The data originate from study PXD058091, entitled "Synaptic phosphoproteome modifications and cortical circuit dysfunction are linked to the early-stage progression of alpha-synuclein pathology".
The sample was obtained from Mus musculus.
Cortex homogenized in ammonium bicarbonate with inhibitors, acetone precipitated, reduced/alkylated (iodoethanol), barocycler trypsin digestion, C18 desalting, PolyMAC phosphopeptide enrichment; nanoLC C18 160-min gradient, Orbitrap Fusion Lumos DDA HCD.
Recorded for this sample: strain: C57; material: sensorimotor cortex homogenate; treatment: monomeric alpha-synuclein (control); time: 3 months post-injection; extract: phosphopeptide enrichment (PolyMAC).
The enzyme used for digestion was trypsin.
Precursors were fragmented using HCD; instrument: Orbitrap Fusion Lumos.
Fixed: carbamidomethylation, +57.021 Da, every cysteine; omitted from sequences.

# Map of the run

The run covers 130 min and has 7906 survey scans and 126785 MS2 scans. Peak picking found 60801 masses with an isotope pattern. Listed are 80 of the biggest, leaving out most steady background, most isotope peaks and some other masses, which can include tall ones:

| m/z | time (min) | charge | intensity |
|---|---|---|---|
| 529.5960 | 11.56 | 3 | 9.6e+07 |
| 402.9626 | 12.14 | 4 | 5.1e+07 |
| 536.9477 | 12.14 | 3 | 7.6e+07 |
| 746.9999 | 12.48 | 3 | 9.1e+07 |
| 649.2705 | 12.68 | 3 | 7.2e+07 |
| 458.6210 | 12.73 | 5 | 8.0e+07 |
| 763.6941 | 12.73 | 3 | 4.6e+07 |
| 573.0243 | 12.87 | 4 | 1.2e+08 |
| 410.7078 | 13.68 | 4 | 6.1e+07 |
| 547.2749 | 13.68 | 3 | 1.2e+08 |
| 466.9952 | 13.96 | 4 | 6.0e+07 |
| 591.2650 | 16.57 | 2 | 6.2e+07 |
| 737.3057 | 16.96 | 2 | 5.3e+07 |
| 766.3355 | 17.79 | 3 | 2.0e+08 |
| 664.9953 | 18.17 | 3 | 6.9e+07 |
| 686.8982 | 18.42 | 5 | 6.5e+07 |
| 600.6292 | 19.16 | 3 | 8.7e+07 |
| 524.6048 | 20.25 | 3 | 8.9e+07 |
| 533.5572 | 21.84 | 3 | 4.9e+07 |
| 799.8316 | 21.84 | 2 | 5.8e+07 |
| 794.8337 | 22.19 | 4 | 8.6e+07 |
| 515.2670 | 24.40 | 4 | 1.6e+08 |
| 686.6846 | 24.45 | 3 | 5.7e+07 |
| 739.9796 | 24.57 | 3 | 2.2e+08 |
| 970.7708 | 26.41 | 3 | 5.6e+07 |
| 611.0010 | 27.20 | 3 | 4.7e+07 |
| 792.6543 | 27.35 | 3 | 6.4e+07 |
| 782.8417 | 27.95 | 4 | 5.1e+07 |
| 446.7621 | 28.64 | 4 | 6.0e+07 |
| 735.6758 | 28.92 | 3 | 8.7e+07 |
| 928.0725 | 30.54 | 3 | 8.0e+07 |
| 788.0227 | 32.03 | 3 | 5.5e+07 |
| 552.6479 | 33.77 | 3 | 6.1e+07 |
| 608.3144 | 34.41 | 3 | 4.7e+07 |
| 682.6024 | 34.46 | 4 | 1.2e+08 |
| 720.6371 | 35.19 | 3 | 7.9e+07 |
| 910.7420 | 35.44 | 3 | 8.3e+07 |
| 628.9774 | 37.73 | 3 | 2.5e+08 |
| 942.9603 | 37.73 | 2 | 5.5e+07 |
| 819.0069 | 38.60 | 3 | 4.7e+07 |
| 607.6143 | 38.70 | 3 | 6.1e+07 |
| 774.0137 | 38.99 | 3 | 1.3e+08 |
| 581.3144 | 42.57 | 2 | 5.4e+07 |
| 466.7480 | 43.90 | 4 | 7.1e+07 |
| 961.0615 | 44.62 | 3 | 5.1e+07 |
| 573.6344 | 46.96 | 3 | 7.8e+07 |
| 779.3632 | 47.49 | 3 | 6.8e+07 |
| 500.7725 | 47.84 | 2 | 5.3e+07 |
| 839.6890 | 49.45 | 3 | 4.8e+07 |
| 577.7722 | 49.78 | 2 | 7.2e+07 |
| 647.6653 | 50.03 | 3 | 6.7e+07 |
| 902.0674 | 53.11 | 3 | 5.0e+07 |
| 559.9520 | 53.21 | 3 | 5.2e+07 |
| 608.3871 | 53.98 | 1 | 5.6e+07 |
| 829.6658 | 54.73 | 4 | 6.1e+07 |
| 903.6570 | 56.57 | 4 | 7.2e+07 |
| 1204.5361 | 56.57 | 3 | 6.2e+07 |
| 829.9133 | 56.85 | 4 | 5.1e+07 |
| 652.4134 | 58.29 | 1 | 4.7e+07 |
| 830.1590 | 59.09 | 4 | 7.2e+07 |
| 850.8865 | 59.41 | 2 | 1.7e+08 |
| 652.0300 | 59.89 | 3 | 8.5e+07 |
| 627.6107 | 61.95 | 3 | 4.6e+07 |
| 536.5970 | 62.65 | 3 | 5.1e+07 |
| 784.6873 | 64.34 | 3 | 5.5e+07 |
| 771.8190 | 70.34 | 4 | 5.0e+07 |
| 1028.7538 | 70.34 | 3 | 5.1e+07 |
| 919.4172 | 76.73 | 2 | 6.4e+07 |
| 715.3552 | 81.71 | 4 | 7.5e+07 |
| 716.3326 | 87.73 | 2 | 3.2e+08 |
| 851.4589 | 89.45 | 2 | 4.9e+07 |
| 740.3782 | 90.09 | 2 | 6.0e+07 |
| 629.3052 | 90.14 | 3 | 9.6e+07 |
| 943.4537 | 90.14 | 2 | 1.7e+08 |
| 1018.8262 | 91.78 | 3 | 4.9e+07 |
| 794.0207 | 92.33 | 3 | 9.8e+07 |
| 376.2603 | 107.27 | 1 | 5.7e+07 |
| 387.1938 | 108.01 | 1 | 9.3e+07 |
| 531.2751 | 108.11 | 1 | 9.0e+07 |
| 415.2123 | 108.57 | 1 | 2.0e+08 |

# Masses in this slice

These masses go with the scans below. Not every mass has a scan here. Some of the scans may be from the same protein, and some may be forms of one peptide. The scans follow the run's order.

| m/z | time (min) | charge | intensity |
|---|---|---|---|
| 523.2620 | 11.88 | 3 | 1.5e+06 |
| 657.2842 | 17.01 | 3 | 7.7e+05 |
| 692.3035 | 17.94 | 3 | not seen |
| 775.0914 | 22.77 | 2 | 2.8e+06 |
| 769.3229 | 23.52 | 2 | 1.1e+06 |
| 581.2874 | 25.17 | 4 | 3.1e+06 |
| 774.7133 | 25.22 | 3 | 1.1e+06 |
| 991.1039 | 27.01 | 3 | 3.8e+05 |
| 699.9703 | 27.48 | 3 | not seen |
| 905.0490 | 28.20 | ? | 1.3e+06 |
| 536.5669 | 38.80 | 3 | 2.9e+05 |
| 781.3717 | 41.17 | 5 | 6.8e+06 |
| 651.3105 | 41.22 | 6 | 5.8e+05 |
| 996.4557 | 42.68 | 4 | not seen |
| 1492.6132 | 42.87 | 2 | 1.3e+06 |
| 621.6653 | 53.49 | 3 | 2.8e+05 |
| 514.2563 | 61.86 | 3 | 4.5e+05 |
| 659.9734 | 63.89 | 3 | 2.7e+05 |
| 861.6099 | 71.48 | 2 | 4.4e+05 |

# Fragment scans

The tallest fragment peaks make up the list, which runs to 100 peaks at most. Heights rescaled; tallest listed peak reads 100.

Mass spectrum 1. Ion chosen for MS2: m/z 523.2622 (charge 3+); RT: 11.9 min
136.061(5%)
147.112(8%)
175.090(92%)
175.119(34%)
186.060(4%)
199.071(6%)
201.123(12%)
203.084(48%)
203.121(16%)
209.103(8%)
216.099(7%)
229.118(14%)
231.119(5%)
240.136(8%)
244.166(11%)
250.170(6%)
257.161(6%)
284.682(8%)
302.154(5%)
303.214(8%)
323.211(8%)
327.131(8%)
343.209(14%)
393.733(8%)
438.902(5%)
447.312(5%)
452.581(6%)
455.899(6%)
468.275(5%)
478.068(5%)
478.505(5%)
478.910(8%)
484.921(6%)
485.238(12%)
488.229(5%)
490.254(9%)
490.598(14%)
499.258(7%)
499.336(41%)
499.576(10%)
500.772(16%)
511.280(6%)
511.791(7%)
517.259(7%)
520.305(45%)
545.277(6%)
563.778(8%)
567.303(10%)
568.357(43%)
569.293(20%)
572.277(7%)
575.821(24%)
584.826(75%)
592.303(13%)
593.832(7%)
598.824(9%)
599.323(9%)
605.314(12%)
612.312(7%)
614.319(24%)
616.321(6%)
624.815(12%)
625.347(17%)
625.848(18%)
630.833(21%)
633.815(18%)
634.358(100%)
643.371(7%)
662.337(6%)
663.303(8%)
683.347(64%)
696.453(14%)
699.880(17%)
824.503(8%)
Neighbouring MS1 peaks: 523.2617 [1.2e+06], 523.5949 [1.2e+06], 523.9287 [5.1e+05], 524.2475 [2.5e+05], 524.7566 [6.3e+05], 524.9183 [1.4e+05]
Peak identities:
175.119  y1
303.214  y2
499.336  y4
250.170  y4^2
569.293  y9^2
633.815  y10^2
683.347  y11^2
455.899  y11^3
203.084  b2
302.154  b3
568.357  y5-H3PO4
284.682  y5-H3PO4^2
696.453  y6-H3PO4
824.503  y7-H3PO4
520.305  y9-H3PO4^2
584.826  y10-H3PO4^2
624.815  y10-H2O^2
634.358  y11-H3PO4^2
699.880  y12-H3PO4^2
175.090  a2
490.598  precursor-H3PO4^3
517.259  precursor-H2O^3
201.123  internal VE-CO
216.099  internal SQ
229.118  internal VE
257.161  internal QK
Candidate sequences:
#1 AMVESQQKS(ph)PVKR, 99%

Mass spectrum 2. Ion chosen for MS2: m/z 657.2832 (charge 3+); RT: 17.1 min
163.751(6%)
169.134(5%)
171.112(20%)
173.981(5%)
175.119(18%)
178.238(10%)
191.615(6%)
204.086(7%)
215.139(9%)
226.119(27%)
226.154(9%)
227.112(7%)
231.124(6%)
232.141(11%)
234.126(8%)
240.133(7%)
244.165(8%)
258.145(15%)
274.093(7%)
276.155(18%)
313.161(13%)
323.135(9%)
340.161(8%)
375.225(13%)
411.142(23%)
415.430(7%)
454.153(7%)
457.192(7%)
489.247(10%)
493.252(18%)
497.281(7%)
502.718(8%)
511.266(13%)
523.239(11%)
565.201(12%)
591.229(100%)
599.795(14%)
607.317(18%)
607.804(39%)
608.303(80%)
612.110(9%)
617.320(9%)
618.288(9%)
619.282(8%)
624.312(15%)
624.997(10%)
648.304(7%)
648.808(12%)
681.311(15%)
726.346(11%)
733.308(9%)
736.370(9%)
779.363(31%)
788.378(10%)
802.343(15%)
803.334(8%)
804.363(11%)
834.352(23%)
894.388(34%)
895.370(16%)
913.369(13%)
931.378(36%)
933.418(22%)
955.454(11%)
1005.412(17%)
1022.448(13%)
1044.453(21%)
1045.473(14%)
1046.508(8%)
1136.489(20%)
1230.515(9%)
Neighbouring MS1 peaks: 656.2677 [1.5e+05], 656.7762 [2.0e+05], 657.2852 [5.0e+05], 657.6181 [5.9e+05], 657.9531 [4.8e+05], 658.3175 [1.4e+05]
Peak identities:
276.155  y2
375.225  y3
607.317  y5
779.363  y7
894.388  y8
1022.448  y9
1136.489  y10
681.311  y12^2
411.142  b3
834.352  b7
258.145  y2-H2O
1005.412  y9-NH3
502.718  y9-H2O^2
227.112  b2-NH3
313.161  b3-H3PO4
511.266  b5-H3PO4
591.229  b5-H2O
736.370  b7-H3PO4
931.378  b8-NH3
226.119  internal PQ
340.161  internal PQN
Candidate sequences:
#1 SRS(ph)PTPQNQDGDTMVEK, 80%
#2 S(ph)RSPTPQNQDGDTMVEK, 20%

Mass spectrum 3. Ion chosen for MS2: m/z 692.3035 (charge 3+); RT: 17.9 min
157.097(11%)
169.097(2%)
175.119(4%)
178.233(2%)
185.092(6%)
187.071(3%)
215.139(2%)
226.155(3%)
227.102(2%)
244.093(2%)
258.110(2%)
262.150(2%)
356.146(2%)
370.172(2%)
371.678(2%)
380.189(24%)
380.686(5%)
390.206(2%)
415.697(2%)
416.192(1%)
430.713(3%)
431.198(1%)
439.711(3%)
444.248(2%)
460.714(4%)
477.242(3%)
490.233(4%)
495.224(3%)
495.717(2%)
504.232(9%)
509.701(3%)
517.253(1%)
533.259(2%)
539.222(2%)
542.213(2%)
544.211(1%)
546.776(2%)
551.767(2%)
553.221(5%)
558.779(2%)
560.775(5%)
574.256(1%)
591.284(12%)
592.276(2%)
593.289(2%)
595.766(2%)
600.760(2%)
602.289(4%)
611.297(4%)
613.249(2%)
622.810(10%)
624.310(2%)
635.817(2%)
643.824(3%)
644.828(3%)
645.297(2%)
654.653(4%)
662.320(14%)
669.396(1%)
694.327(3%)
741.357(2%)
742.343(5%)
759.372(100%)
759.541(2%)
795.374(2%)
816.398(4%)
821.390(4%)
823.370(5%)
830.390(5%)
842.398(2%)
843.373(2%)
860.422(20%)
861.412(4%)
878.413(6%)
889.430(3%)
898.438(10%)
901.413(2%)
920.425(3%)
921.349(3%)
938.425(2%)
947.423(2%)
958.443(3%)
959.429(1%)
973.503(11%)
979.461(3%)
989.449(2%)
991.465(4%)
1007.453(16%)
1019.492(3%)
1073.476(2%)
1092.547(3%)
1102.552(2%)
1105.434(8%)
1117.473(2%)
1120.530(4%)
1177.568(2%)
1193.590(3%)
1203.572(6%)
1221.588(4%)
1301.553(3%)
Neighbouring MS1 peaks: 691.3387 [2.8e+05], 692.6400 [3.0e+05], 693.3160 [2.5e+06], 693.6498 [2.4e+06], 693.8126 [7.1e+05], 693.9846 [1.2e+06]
Peak identities: nothing assigned
Candidate sequences: unassigned

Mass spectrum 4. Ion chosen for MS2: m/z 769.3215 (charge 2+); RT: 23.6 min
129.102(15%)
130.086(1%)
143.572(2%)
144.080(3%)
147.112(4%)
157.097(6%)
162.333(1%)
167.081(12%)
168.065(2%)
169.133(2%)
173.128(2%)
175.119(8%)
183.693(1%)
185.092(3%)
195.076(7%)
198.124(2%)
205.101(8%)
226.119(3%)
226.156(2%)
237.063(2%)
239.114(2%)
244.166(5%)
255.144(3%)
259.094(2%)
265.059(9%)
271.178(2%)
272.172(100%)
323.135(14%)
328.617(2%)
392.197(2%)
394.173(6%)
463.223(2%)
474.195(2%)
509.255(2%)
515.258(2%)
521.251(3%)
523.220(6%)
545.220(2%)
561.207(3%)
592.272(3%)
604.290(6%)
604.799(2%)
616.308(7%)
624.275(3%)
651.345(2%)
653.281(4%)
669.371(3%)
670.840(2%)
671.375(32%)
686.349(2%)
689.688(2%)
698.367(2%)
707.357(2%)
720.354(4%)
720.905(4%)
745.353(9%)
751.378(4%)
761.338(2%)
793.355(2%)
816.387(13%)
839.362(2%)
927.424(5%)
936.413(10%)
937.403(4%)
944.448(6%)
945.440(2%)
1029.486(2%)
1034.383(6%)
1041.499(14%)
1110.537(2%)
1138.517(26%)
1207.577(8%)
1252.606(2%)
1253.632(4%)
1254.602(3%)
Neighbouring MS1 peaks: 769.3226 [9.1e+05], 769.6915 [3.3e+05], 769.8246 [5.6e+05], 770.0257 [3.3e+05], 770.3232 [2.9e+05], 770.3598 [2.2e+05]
Peak identities:
175.119  y1
272.172  y2
515.258  y4
616.308  y5
745.353  y6
816.387  y7
944.448  y8
1041.499  y9
521.251  y9^2
653.281  y11^2
255.144  y2-NH3
927.424  y8-NH3
1110.537  y10-H3PO4
1207.577  y11-H3PO4
604.290  y11-H3PO4^2
624.275  b6-H3PO4
205.101  a2
198.124  internal PQ-CO
226.119  internal PQ
237.063  internal PS(ph)-CO
265.059  internal PS(ph)
561.207  internal PS(ph)PQA
Candidate sequences:
#1 TMPS(ph)PQAETQDPR, 99%

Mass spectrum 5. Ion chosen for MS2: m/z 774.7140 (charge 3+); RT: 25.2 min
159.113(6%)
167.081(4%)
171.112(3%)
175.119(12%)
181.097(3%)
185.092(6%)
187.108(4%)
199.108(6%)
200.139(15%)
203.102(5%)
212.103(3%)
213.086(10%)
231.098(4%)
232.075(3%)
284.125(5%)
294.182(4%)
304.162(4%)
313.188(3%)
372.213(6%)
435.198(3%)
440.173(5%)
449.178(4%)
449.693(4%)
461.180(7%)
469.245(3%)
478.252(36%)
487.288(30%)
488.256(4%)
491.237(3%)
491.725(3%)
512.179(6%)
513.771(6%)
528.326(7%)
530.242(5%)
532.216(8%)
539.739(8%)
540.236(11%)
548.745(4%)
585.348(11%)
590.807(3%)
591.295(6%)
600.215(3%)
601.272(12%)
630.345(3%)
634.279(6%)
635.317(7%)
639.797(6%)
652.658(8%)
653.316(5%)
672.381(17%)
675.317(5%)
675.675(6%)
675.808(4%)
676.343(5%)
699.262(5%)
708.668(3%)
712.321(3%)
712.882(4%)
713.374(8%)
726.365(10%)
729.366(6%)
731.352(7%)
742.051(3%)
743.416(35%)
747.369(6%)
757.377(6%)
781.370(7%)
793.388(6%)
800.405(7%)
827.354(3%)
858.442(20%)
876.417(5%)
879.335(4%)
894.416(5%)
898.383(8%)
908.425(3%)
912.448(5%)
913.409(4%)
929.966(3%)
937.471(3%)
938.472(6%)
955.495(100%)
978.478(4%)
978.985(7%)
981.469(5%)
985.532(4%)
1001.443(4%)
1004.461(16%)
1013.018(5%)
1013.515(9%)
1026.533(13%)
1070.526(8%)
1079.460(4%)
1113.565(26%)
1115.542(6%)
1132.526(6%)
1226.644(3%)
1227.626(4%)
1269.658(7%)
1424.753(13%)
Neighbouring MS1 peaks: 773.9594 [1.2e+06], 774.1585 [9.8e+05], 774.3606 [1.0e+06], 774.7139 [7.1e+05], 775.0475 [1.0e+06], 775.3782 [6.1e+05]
Peak identities:
175.119  y1
528.326  y4
585.348  y5
672.381  y6
743.416  y7
372.213  y7^2
858.442  y8
955.495  y9
478.252  y9^2
1026.533  y10
513.771  y10^2
1113.565  y11
1226.644  y12
1424.753  y14
712.882  y14^2
929.966  y18^2
200.139  b2
898.383  b8
449.693  b8^2
548.745  b10^2
938.472  y9-NH3
469.245  y9-H2O^2
1004.461  y19-H2O^2
1013.018  y20-H3PO4^2
729.366  b7-H3PO4
800.405  b8-H3PO4
1079.460  b10-NH3
539.739  b10-H2O^2
540.236  b10-NH3^2
639.797  b12-H2O^2
1269.658  b13-H3PO4
675.317  b13-H2O^2
675.808  b13-NH3^2
742.051  precursor-H3PO4^3
171.112  internal PT-CO
181.097  internal PT-H2O
185.092  internal PD-CO
199.108  internal PT
213.086  internal PD
284.125  internal APD
435.198  internal PEHA
1013.515  y20-H3PO4^2+i
Candidate sequences:
#1 AKPS(ph)PEHAPTISAPDASGPQKR, 99%

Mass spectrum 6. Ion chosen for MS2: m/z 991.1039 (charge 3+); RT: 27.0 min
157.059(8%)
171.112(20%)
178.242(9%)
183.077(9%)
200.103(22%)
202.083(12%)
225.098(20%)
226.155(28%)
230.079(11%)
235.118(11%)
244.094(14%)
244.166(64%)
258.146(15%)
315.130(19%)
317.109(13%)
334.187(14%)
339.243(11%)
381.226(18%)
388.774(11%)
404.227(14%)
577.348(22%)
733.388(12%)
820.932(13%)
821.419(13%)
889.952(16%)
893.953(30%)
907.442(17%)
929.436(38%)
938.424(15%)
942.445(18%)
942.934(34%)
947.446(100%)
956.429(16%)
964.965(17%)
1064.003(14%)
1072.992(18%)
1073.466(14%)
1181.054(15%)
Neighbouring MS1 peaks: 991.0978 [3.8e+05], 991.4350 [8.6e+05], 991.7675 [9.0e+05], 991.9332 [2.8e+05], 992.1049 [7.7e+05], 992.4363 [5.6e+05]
Peak identities:
244.166  y2
381.226  y3
577.348  y5
171.112  b2
258.146  b3
226.155  y2-H2O
820.932  y15-H3PO4^2
230.079  internal GDG
317.109  internal SND
334.187  internal PVH
Candidate sequences:
#1 AVSNDNEDTNGDGVHEITSRDS(ph)PVHPK at M+1, 45%
#2 AVSNDNEDTNGDGVHEITS(ph)RDSPVHPK at M+1, 5%
#3 something else, 50%

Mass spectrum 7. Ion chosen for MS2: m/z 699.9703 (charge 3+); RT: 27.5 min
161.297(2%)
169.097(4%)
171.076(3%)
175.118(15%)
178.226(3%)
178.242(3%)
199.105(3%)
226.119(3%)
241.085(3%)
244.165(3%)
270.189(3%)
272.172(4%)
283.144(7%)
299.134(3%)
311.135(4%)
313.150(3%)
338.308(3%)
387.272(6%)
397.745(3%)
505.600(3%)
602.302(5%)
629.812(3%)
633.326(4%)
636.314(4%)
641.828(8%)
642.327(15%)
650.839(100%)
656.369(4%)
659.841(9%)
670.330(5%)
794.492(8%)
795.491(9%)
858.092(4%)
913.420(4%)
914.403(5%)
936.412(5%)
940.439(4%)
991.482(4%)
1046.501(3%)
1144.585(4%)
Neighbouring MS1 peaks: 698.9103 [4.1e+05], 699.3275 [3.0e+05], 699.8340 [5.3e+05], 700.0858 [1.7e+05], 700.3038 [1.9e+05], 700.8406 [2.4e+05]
Peak identities: nothing assigned
Candidate sequences: unidentified

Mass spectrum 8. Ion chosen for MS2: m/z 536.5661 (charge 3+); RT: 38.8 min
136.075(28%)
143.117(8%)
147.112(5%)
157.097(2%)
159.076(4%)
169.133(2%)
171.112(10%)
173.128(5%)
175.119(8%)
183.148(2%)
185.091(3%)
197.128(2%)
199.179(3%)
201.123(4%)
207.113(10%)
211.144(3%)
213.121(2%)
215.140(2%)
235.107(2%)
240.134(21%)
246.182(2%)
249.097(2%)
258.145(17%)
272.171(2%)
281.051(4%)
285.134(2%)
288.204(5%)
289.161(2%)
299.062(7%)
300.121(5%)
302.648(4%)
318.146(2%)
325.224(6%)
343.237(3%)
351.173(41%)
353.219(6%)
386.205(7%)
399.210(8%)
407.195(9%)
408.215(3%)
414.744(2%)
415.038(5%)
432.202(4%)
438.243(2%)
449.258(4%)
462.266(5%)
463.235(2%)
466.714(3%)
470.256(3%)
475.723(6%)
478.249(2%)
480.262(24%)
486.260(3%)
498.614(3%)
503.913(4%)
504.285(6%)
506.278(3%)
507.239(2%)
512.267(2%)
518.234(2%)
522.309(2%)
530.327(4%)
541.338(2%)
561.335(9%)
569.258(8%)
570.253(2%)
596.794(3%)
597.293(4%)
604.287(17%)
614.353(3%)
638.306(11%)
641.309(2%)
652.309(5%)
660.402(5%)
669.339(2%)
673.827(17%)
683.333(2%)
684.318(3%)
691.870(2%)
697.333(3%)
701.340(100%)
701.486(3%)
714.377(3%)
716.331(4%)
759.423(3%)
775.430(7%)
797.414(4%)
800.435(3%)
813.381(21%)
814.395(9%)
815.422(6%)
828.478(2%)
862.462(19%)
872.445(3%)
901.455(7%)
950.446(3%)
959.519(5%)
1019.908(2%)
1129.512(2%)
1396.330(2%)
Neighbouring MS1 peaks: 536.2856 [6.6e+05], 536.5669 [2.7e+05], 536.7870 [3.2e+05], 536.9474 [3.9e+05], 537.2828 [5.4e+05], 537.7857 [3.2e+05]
Peak identities:
175.119  y1
272.171  y2
432.202  y3
569.258  y4
285.134  y4^2
716.331  y5
813.381  y6
407.195  y6^2
950.446  y7
475.723  y7^2
596.794  y9^2
235.107  b2
638.306  y10-H3PO4^2
673.827  y11-H3PO4^2
318.146  b3-H3PO4
697.333  b6-H3PO4
207.113  a2
136.075  Y immonium
597.293  y9^2+i
Candidate sequences:
#1 YAT(ph)LEHPFHCPR, 99%
Another precursor seems to contribute: LPSDVVTSVR (2+), giving b2 211.144, y4 462.266, y5 561.335, y6 660.402, y7 775.430, y8 862.462, y9 959.519

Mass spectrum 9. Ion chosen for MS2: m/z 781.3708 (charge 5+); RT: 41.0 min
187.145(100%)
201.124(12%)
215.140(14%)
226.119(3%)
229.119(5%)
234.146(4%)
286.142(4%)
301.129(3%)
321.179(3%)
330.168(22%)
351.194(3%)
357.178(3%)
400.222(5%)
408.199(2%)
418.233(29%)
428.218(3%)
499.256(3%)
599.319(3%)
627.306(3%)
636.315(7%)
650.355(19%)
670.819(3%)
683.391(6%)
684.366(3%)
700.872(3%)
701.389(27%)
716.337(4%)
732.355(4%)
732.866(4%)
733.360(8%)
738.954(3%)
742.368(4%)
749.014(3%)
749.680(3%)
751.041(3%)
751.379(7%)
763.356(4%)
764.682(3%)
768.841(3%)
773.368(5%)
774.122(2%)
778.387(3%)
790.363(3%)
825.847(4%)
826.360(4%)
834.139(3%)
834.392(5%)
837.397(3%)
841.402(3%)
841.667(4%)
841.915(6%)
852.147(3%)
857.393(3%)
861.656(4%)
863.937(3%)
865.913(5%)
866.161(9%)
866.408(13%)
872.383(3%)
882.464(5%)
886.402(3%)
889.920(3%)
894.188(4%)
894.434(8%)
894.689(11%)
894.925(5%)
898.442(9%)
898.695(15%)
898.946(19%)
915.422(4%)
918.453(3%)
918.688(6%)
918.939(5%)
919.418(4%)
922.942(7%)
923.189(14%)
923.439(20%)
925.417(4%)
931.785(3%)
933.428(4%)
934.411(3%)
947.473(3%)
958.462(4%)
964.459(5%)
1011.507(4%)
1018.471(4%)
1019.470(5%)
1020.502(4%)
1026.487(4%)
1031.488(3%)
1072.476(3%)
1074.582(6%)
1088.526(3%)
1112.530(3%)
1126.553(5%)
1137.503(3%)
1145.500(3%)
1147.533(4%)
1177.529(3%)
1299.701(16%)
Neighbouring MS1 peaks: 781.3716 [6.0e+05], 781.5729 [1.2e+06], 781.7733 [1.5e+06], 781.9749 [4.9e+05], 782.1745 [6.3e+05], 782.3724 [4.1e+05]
Peak identities:
234.146  y2
321.179  y3
418.233  y4
701.389  y7
351.194  y7^2
1074.582  y11
1299.701  y13
650.355  y13^2
700.872  y14^2
751.041  y22^3
1018.471  y29^3
215.140  b2
330.168  b3
400.222  y4-H2O
684.366  y7-NH3
947.473  y19-NH3^2
1011.507  y20-NH3^2
866.408  b17-H2O^2
187.145  a2
201.124  internal ID-CO
226.119  internal PQ
229.119  internal ID
286.142  internal DLG
301.129  internal HY
357.178  internal DLGA
599.319  internal PQSSAK
751.379  y22^3+i
Candidate sequences:
#1 TIDLGAAAHYTGDKAS(ph)PDQNASTHTPQSSAKPSVPSSK, 55%
#2 TIDLGAAAHYTGDKASPDQNAS(ph)THTPQSSAKPSVPSSK, 15%
#3 TIDLGAAAHY(ph)TGDKASPDQNASTHTPQSSAKPSVPSSK, 10%
#4 TIDLGAAAHYTGDKASPDQNAST(ph)HTPQSSAKPSVPSSK, 5%
#5 something else, 15%

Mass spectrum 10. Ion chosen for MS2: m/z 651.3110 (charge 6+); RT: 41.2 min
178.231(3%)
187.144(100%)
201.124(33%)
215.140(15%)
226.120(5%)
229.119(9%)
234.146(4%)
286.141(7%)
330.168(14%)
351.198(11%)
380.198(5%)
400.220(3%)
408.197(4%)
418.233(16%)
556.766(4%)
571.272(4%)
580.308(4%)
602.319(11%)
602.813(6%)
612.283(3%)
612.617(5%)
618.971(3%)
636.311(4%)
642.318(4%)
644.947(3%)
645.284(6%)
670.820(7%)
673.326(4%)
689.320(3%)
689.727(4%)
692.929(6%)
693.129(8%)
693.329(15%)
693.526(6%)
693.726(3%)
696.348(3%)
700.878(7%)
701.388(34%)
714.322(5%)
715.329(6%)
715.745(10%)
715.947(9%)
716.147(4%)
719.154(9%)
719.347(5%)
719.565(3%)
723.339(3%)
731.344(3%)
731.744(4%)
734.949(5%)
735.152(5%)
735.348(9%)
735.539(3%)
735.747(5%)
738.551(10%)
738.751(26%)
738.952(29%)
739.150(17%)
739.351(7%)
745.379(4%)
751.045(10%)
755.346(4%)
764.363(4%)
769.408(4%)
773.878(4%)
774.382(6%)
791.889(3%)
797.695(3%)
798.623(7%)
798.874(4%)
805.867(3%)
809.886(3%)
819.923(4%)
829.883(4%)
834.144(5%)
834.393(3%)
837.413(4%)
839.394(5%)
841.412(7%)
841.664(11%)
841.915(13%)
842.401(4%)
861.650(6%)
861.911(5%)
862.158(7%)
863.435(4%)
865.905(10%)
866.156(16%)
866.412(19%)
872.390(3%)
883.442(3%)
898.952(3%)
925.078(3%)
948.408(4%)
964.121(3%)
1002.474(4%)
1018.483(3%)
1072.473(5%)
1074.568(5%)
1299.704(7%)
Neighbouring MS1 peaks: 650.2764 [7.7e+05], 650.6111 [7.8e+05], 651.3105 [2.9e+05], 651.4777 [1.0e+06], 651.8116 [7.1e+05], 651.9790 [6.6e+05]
Peak identities:
234.146  y2
418.233  y4
701.388  y7
351.198  y7^2
1074.568  y11
1299.704  y13
700.878  y14^2
769.408  y15^2
819.923  y16^2
863.435  y17^2
898.952  y18^2
751.045  y22^3
964.121  y28^3
1018.483  y29^3
215.140  b2
330.168  b3
400.220  y4-H2O
866.412  b17-H2O^2
187.144  a2
286.141  internal DLG
Candidate sequences:
#1 TIDLGAAAHYTGDKAS(ph)PDQNASTHTPQSSAKPSVPSSK, 65%
#2 TIDLGAAAHY(ph)TGDKASPDQNASTHTPQSSAKPSVPSSK, 15%
#3 something else, 20%

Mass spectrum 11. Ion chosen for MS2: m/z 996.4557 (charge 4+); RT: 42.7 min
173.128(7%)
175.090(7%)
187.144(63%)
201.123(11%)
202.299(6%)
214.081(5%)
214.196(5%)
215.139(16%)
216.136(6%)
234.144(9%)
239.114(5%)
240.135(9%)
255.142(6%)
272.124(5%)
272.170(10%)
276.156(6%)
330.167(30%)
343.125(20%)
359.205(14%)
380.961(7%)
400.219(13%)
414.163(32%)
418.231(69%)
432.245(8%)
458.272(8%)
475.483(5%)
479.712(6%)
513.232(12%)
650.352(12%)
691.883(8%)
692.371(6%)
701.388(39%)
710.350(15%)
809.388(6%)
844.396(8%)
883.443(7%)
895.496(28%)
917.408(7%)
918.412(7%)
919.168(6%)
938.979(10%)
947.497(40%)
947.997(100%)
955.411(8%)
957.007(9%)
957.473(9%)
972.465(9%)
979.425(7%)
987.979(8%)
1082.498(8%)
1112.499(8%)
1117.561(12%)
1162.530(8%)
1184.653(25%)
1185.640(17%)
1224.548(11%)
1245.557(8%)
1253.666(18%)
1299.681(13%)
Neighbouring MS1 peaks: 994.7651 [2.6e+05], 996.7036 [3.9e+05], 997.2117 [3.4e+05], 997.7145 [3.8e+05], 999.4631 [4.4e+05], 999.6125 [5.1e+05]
Peak identities:
234.144  y2
418.231  y4
701.388  y7
1299.681  y13
650.352  y13^2
809.388  y15^2
215.139  b2
330.167  b3
216.136  y2-H2O
400.219  y4-H2O
187.144  a2
272.124  internal PSS
Candidate sequences:
#1 TIDLGAAAHYTGDKAS(ph)PDQNASTHT(ph)PQSSAKPSVPSSK, 25%
#2 TIDLGAAAHYTGDKAS(ph)PDQNAS(ph)THTPQSSAKPSVPSSK, 5%
#3 TIDLGAAAHYT(ph)GDKAS(ph)PDQNASTHTPQSSAKPSVPSSK, 5%
#4 something else, 65%

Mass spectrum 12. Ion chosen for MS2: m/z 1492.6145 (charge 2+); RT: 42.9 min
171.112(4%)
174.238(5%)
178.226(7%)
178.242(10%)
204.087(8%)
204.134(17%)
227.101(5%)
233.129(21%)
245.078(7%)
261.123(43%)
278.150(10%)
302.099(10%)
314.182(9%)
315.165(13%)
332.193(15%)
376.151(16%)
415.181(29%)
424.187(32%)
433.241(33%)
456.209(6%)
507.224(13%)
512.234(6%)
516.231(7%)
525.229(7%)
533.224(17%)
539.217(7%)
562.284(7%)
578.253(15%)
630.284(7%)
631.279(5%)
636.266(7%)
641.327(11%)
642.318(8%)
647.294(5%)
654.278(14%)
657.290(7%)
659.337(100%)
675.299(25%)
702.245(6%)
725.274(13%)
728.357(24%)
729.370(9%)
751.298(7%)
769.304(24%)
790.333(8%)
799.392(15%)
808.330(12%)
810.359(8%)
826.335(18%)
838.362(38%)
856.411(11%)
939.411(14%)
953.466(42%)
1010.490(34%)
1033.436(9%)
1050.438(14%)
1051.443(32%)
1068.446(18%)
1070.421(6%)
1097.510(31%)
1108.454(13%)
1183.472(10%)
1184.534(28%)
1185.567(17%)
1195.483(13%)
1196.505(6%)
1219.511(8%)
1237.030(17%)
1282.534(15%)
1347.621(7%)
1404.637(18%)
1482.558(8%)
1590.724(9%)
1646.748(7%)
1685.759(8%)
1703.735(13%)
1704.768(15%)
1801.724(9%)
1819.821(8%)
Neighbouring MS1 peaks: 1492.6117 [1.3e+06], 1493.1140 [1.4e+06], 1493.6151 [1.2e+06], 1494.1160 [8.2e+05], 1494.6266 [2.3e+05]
Peak identities: nothing assigned
Candidate sequences: none found

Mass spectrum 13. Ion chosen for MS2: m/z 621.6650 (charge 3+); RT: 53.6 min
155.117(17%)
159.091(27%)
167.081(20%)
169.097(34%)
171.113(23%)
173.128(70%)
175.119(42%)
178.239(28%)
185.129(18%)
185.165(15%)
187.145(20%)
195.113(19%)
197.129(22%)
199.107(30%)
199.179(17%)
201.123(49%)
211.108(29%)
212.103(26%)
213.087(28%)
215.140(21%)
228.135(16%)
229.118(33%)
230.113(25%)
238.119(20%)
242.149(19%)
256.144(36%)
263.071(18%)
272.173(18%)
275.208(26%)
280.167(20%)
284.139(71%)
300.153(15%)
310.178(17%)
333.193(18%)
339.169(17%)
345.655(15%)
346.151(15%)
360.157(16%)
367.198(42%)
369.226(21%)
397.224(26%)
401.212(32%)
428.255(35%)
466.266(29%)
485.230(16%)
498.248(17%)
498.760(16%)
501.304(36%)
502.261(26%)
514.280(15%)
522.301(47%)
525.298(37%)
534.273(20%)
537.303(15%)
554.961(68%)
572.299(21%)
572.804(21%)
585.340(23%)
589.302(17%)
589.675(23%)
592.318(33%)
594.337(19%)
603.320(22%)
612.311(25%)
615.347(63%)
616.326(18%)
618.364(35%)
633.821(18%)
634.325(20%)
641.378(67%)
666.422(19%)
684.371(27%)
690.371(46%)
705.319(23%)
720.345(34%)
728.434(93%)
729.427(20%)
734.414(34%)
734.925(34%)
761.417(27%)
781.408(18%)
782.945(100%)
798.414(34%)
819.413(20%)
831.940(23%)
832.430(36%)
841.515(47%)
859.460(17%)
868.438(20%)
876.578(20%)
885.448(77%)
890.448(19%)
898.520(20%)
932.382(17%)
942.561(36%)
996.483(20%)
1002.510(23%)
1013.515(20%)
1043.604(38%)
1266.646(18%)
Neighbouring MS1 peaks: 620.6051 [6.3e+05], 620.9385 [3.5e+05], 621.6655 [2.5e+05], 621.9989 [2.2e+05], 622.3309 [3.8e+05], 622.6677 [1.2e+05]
Peak identities:
275.208  y2
501.304  y4
498.760  y8^2
534.273  y9^2
1266.646  y11
633.821  y11^2
690.371  y12^2
831.940  y14^2
554.961  y14^3
201.123  b2
242.149  y4-H2O^2
589.302  y10-H2O^2
641.378  y12-H3PO4^2
734.414  y13-H3PO4^2
782.945  y14-H3PO4^2
280.167  b3-H2O
173.128  a2
397.224  internal PWL
159.091  W immonium
634.325  y11^2+i
Candidate sequences:
#1 VTPWLAQASKLS(ph)PEKK, 65%
#2 VTPWLAQAS(ph)KLSPEKK, 35%
Another precursor seems to contribute: TPTTILLTPER (2+), giving y1 175.119, b2 199.107, b3 300.153, y3 401.212, y4 502.261, y5 615.347, y6 728.434, y7 841.515, y8 942.561, y9 1043.604

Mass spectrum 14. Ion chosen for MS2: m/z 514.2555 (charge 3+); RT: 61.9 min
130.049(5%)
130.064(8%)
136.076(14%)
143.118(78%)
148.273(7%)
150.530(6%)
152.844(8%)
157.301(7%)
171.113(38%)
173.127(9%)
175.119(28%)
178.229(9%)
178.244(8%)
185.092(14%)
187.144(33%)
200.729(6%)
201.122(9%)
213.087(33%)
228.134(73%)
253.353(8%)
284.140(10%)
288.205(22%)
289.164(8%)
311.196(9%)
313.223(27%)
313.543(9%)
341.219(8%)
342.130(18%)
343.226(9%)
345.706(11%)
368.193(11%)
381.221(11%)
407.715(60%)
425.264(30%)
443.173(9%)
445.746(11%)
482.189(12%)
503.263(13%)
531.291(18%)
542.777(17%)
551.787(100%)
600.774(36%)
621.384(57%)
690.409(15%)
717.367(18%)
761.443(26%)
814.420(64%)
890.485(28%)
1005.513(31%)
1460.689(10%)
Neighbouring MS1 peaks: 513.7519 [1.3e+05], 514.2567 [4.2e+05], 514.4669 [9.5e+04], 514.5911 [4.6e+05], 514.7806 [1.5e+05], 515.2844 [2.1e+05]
Peak identities:
175.119  y1
288.205  y2
425.264  y3
621.384  y5
311.196  y5^2
600.774  y10^2
171.113  b2
228.134  b3
341.219  b4
690.409  y6-H3PO4
345.706  y6-H3PO4^2
761.443  y7-H3PO4
381.221  y7-H3PO4^2
890.485  y8-H3PO4
445.746  y8-H3PO4^2
1005.513  y9-H3PO4
503.263  y9-H3PO4^2
551.787  y10-H3PO4^2
143.118  a2
313.223  a4
185.092  internal PD-CO
213.087  internal PD
342.130  internal PDE
Candidate sequences:
#1 GLGLPDEAS(ph)PVHLR, 99%

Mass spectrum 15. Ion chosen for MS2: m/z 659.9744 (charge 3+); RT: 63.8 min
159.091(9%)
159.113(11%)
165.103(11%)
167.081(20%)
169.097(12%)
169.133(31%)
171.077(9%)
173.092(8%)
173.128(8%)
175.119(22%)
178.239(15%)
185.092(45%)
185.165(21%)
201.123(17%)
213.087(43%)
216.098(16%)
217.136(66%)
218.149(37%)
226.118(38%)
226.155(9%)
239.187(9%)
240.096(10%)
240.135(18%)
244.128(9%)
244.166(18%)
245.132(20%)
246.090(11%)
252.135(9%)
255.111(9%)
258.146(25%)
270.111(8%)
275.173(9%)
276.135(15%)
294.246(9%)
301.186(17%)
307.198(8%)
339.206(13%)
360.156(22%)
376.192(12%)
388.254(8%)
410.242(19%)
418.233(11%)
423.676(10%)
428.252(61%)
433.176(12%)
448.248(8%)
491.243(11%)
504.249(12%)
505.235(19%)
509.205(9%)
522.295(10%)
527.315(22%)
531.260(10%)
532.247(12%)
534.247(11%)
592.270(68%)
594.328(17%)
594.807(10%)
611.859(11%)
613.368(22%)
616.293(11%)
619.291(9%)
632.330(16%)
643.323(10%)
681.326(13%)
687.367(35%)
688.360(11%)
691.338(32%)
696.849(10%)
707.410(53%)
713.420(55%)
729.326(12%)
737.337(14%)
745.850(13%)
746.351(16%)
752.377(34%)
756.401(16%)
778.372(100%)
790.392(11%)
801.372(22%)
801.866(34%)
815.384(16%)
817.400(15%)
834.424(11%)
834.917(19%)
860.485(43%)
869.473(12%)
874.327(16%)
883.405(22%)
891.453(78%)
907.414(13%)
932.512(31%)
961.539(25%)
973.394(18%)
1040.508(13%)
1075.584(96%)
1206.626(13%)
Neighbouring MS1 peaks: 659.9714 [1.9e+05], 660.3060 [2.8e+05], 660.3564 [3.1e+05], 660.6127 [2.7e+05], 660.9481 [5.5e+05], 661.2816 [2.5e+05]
Peak identities:
218.149  y2
418.233  y4
687.367  y7
681.326  y13^2
745.850  y14^2
883.405  y16^2
213.087  b2
360.156  b3
201.123  y2-NH3
869.473  y9-H3PO4
632.330  y13-H3PO4^2
737.337  y14-NH3^2
801.372  y15-NH3^2
834.424  y16-H3PO4^2
185.092  a2
746.351  y14^2+i
Candidate sequences:
#1 DPFQESGLHLS(ph)PTAAEAK, 95%
Another precursor seems to contribute: IMNTFSVVPSPK (2+), giving y2 244.166, b2 245.132, y4 428.252, y5 527.315, y7 713.420, y8 860.485, y9 961.539, y10 1075.584, y11 1206.626

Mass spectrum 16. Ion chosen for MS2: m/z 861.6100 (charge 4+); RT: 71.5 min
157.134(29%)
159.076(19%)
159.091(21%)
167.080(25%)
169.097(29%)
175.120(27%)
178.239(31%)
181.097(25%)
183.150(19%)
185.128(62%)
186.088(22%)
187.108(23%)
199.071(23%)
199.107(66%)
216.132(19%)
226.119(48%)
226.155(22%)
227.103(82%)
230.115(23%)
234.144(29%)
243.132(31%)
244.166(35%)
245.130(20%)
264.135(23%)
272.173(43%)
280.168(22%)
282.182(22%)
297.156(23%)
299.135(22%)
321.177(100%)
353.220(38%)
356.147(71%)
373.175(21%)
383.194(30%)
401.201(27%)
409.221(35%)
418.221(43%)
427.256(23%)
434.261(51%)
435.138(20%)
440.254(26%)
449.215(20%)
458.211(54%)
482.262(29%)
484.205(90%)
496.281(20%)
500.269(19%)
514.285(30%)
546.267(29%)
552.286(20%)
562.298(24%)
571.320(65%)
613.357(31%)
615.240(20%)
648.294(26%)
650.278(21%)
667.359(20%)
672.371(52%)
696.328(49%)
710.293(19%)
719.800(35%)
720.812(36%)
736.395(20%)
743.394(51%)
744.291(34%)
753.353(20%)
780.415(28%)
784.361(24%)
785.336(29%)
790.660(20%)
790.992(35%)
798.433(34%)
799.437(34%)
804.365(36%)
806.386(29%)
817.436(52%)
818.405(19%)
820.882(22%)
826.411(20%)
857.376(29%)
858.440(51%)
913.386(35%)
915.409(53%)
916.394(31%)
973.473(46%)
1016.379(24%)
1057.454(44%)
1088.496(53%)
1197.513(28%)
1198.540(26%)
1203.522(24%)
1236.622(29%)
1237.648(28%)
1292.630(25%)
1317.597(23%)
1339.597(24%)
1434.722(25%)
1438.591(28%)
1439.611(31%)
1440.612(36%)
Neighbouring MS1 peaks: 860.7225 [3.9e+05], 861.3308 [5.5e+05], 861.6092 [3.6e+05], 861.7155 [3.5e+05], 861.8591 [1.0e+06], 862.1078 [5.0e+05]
Peak identities:
234.144  y2
321.177  y3
434.261  y4
571.320  y5
672.371  y6
858.440  y7
973.473  y8
1088.496  y9
1203.522  y10
1016.379  y18^2
185.128  b2
427.256  b4
514.285  b5
613.357  b6
798.433  b8
216.132  y2-H2O
650.278  y12-H2O^2
496.281  b5-H2O
780.415  b8-H2O
157.134  a2
356.147  internal PEE
401.201  internal ALES
484.205  internal QPEE
615.240  internal PEEQM
744.291  internal PEEQME
159.091  W immonium
799.437  b8+i
Candidate sequences:
#1 IALESVGQPEEQMES(ph)GNCSGGDDDWTHLSSK, 50%
#2 IALESVGQPEEQMESGNCS(ph)GGDDDWTHLSSK, 45%

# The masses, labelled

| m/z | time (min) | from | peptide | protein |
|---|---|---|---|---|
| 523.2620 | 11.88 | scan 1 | AMVESQQKS(ph)PVKR | Dst |
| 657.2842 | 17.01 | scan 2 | SRS(ph)PTPQNQDGDTMVEK (site uncertain) | Gramd1b |
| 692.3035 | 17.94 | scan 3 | unlabelled | - |
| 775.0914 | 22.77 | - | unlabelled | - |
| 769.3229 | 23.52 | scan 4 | TMPS(ph)PQAETQDPR | Dennd1a |
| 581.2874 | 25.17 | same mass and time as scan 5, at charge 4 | AKPS(ph)PEHAPTISAPDASGPQKR | Pex19 |
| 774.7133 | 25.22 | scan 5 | AKPS(ph)PEHAPTISAPDASGPQKR | Pex19 |
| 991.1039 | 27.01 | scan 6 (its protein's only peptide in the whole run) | AVSNDNEDTNGDGVHEITSRDS(ph)PVHPK at M+1 (only a guess) | Ahi1, if the peptide is right (rests on one peptide) |
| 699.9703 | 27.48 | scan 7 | unlabelled | - |
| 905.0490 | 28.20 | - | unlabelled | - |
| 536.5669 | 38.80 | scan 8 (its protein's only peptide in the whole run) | YAT(ph)LEHPFHCPR | Fzd2 (rests on one peptide) |
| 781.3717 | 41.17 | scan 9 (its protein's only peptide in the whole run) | TIDLGAAAHYTGDKAS(ph)PDQNASTHTPQSSAKPSVPSSK (uncertain) | Clint1, if the peptide is right (rests on one peptide) |
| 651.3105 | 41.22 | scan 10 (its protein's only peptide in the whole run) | TIDLGAAAHYTGDKAS(ph)PDQNASTHTPQSSAKPSVPSSK (uncertain) | Clint1, if the peptide is right (rests on one peptide) |
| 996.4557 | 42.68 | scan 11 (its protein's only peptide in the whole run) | TIDLGAAAHYTGDKAS(ph)PDQNASTHT(ph)PQSSAKPSVPSSK (only a guess) | Clint1, if the peptide is right (rests on one peptide) |
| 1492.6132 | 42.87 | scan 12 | unlabelled | - |
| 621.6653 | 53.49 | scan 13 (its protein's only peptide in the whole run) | VTPWLAQASKLS(ph)PEKK (site uncertain) | Swsap1 (rests on one peptide) |
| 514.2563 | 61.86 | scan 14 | GLGLPDEAS(ph)PVHLR | Plppr3 |
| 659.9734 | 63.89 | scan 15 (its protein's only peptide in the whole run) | DPFQESGLHLS(ph)PTAAEAK | Nherf2 (rests on one peptide) |
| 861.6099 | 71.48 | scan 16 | IALESVGQPEEQMES(ph)GNCSGGDDDWTHLSSK (site uncertain) | Sqstm1 |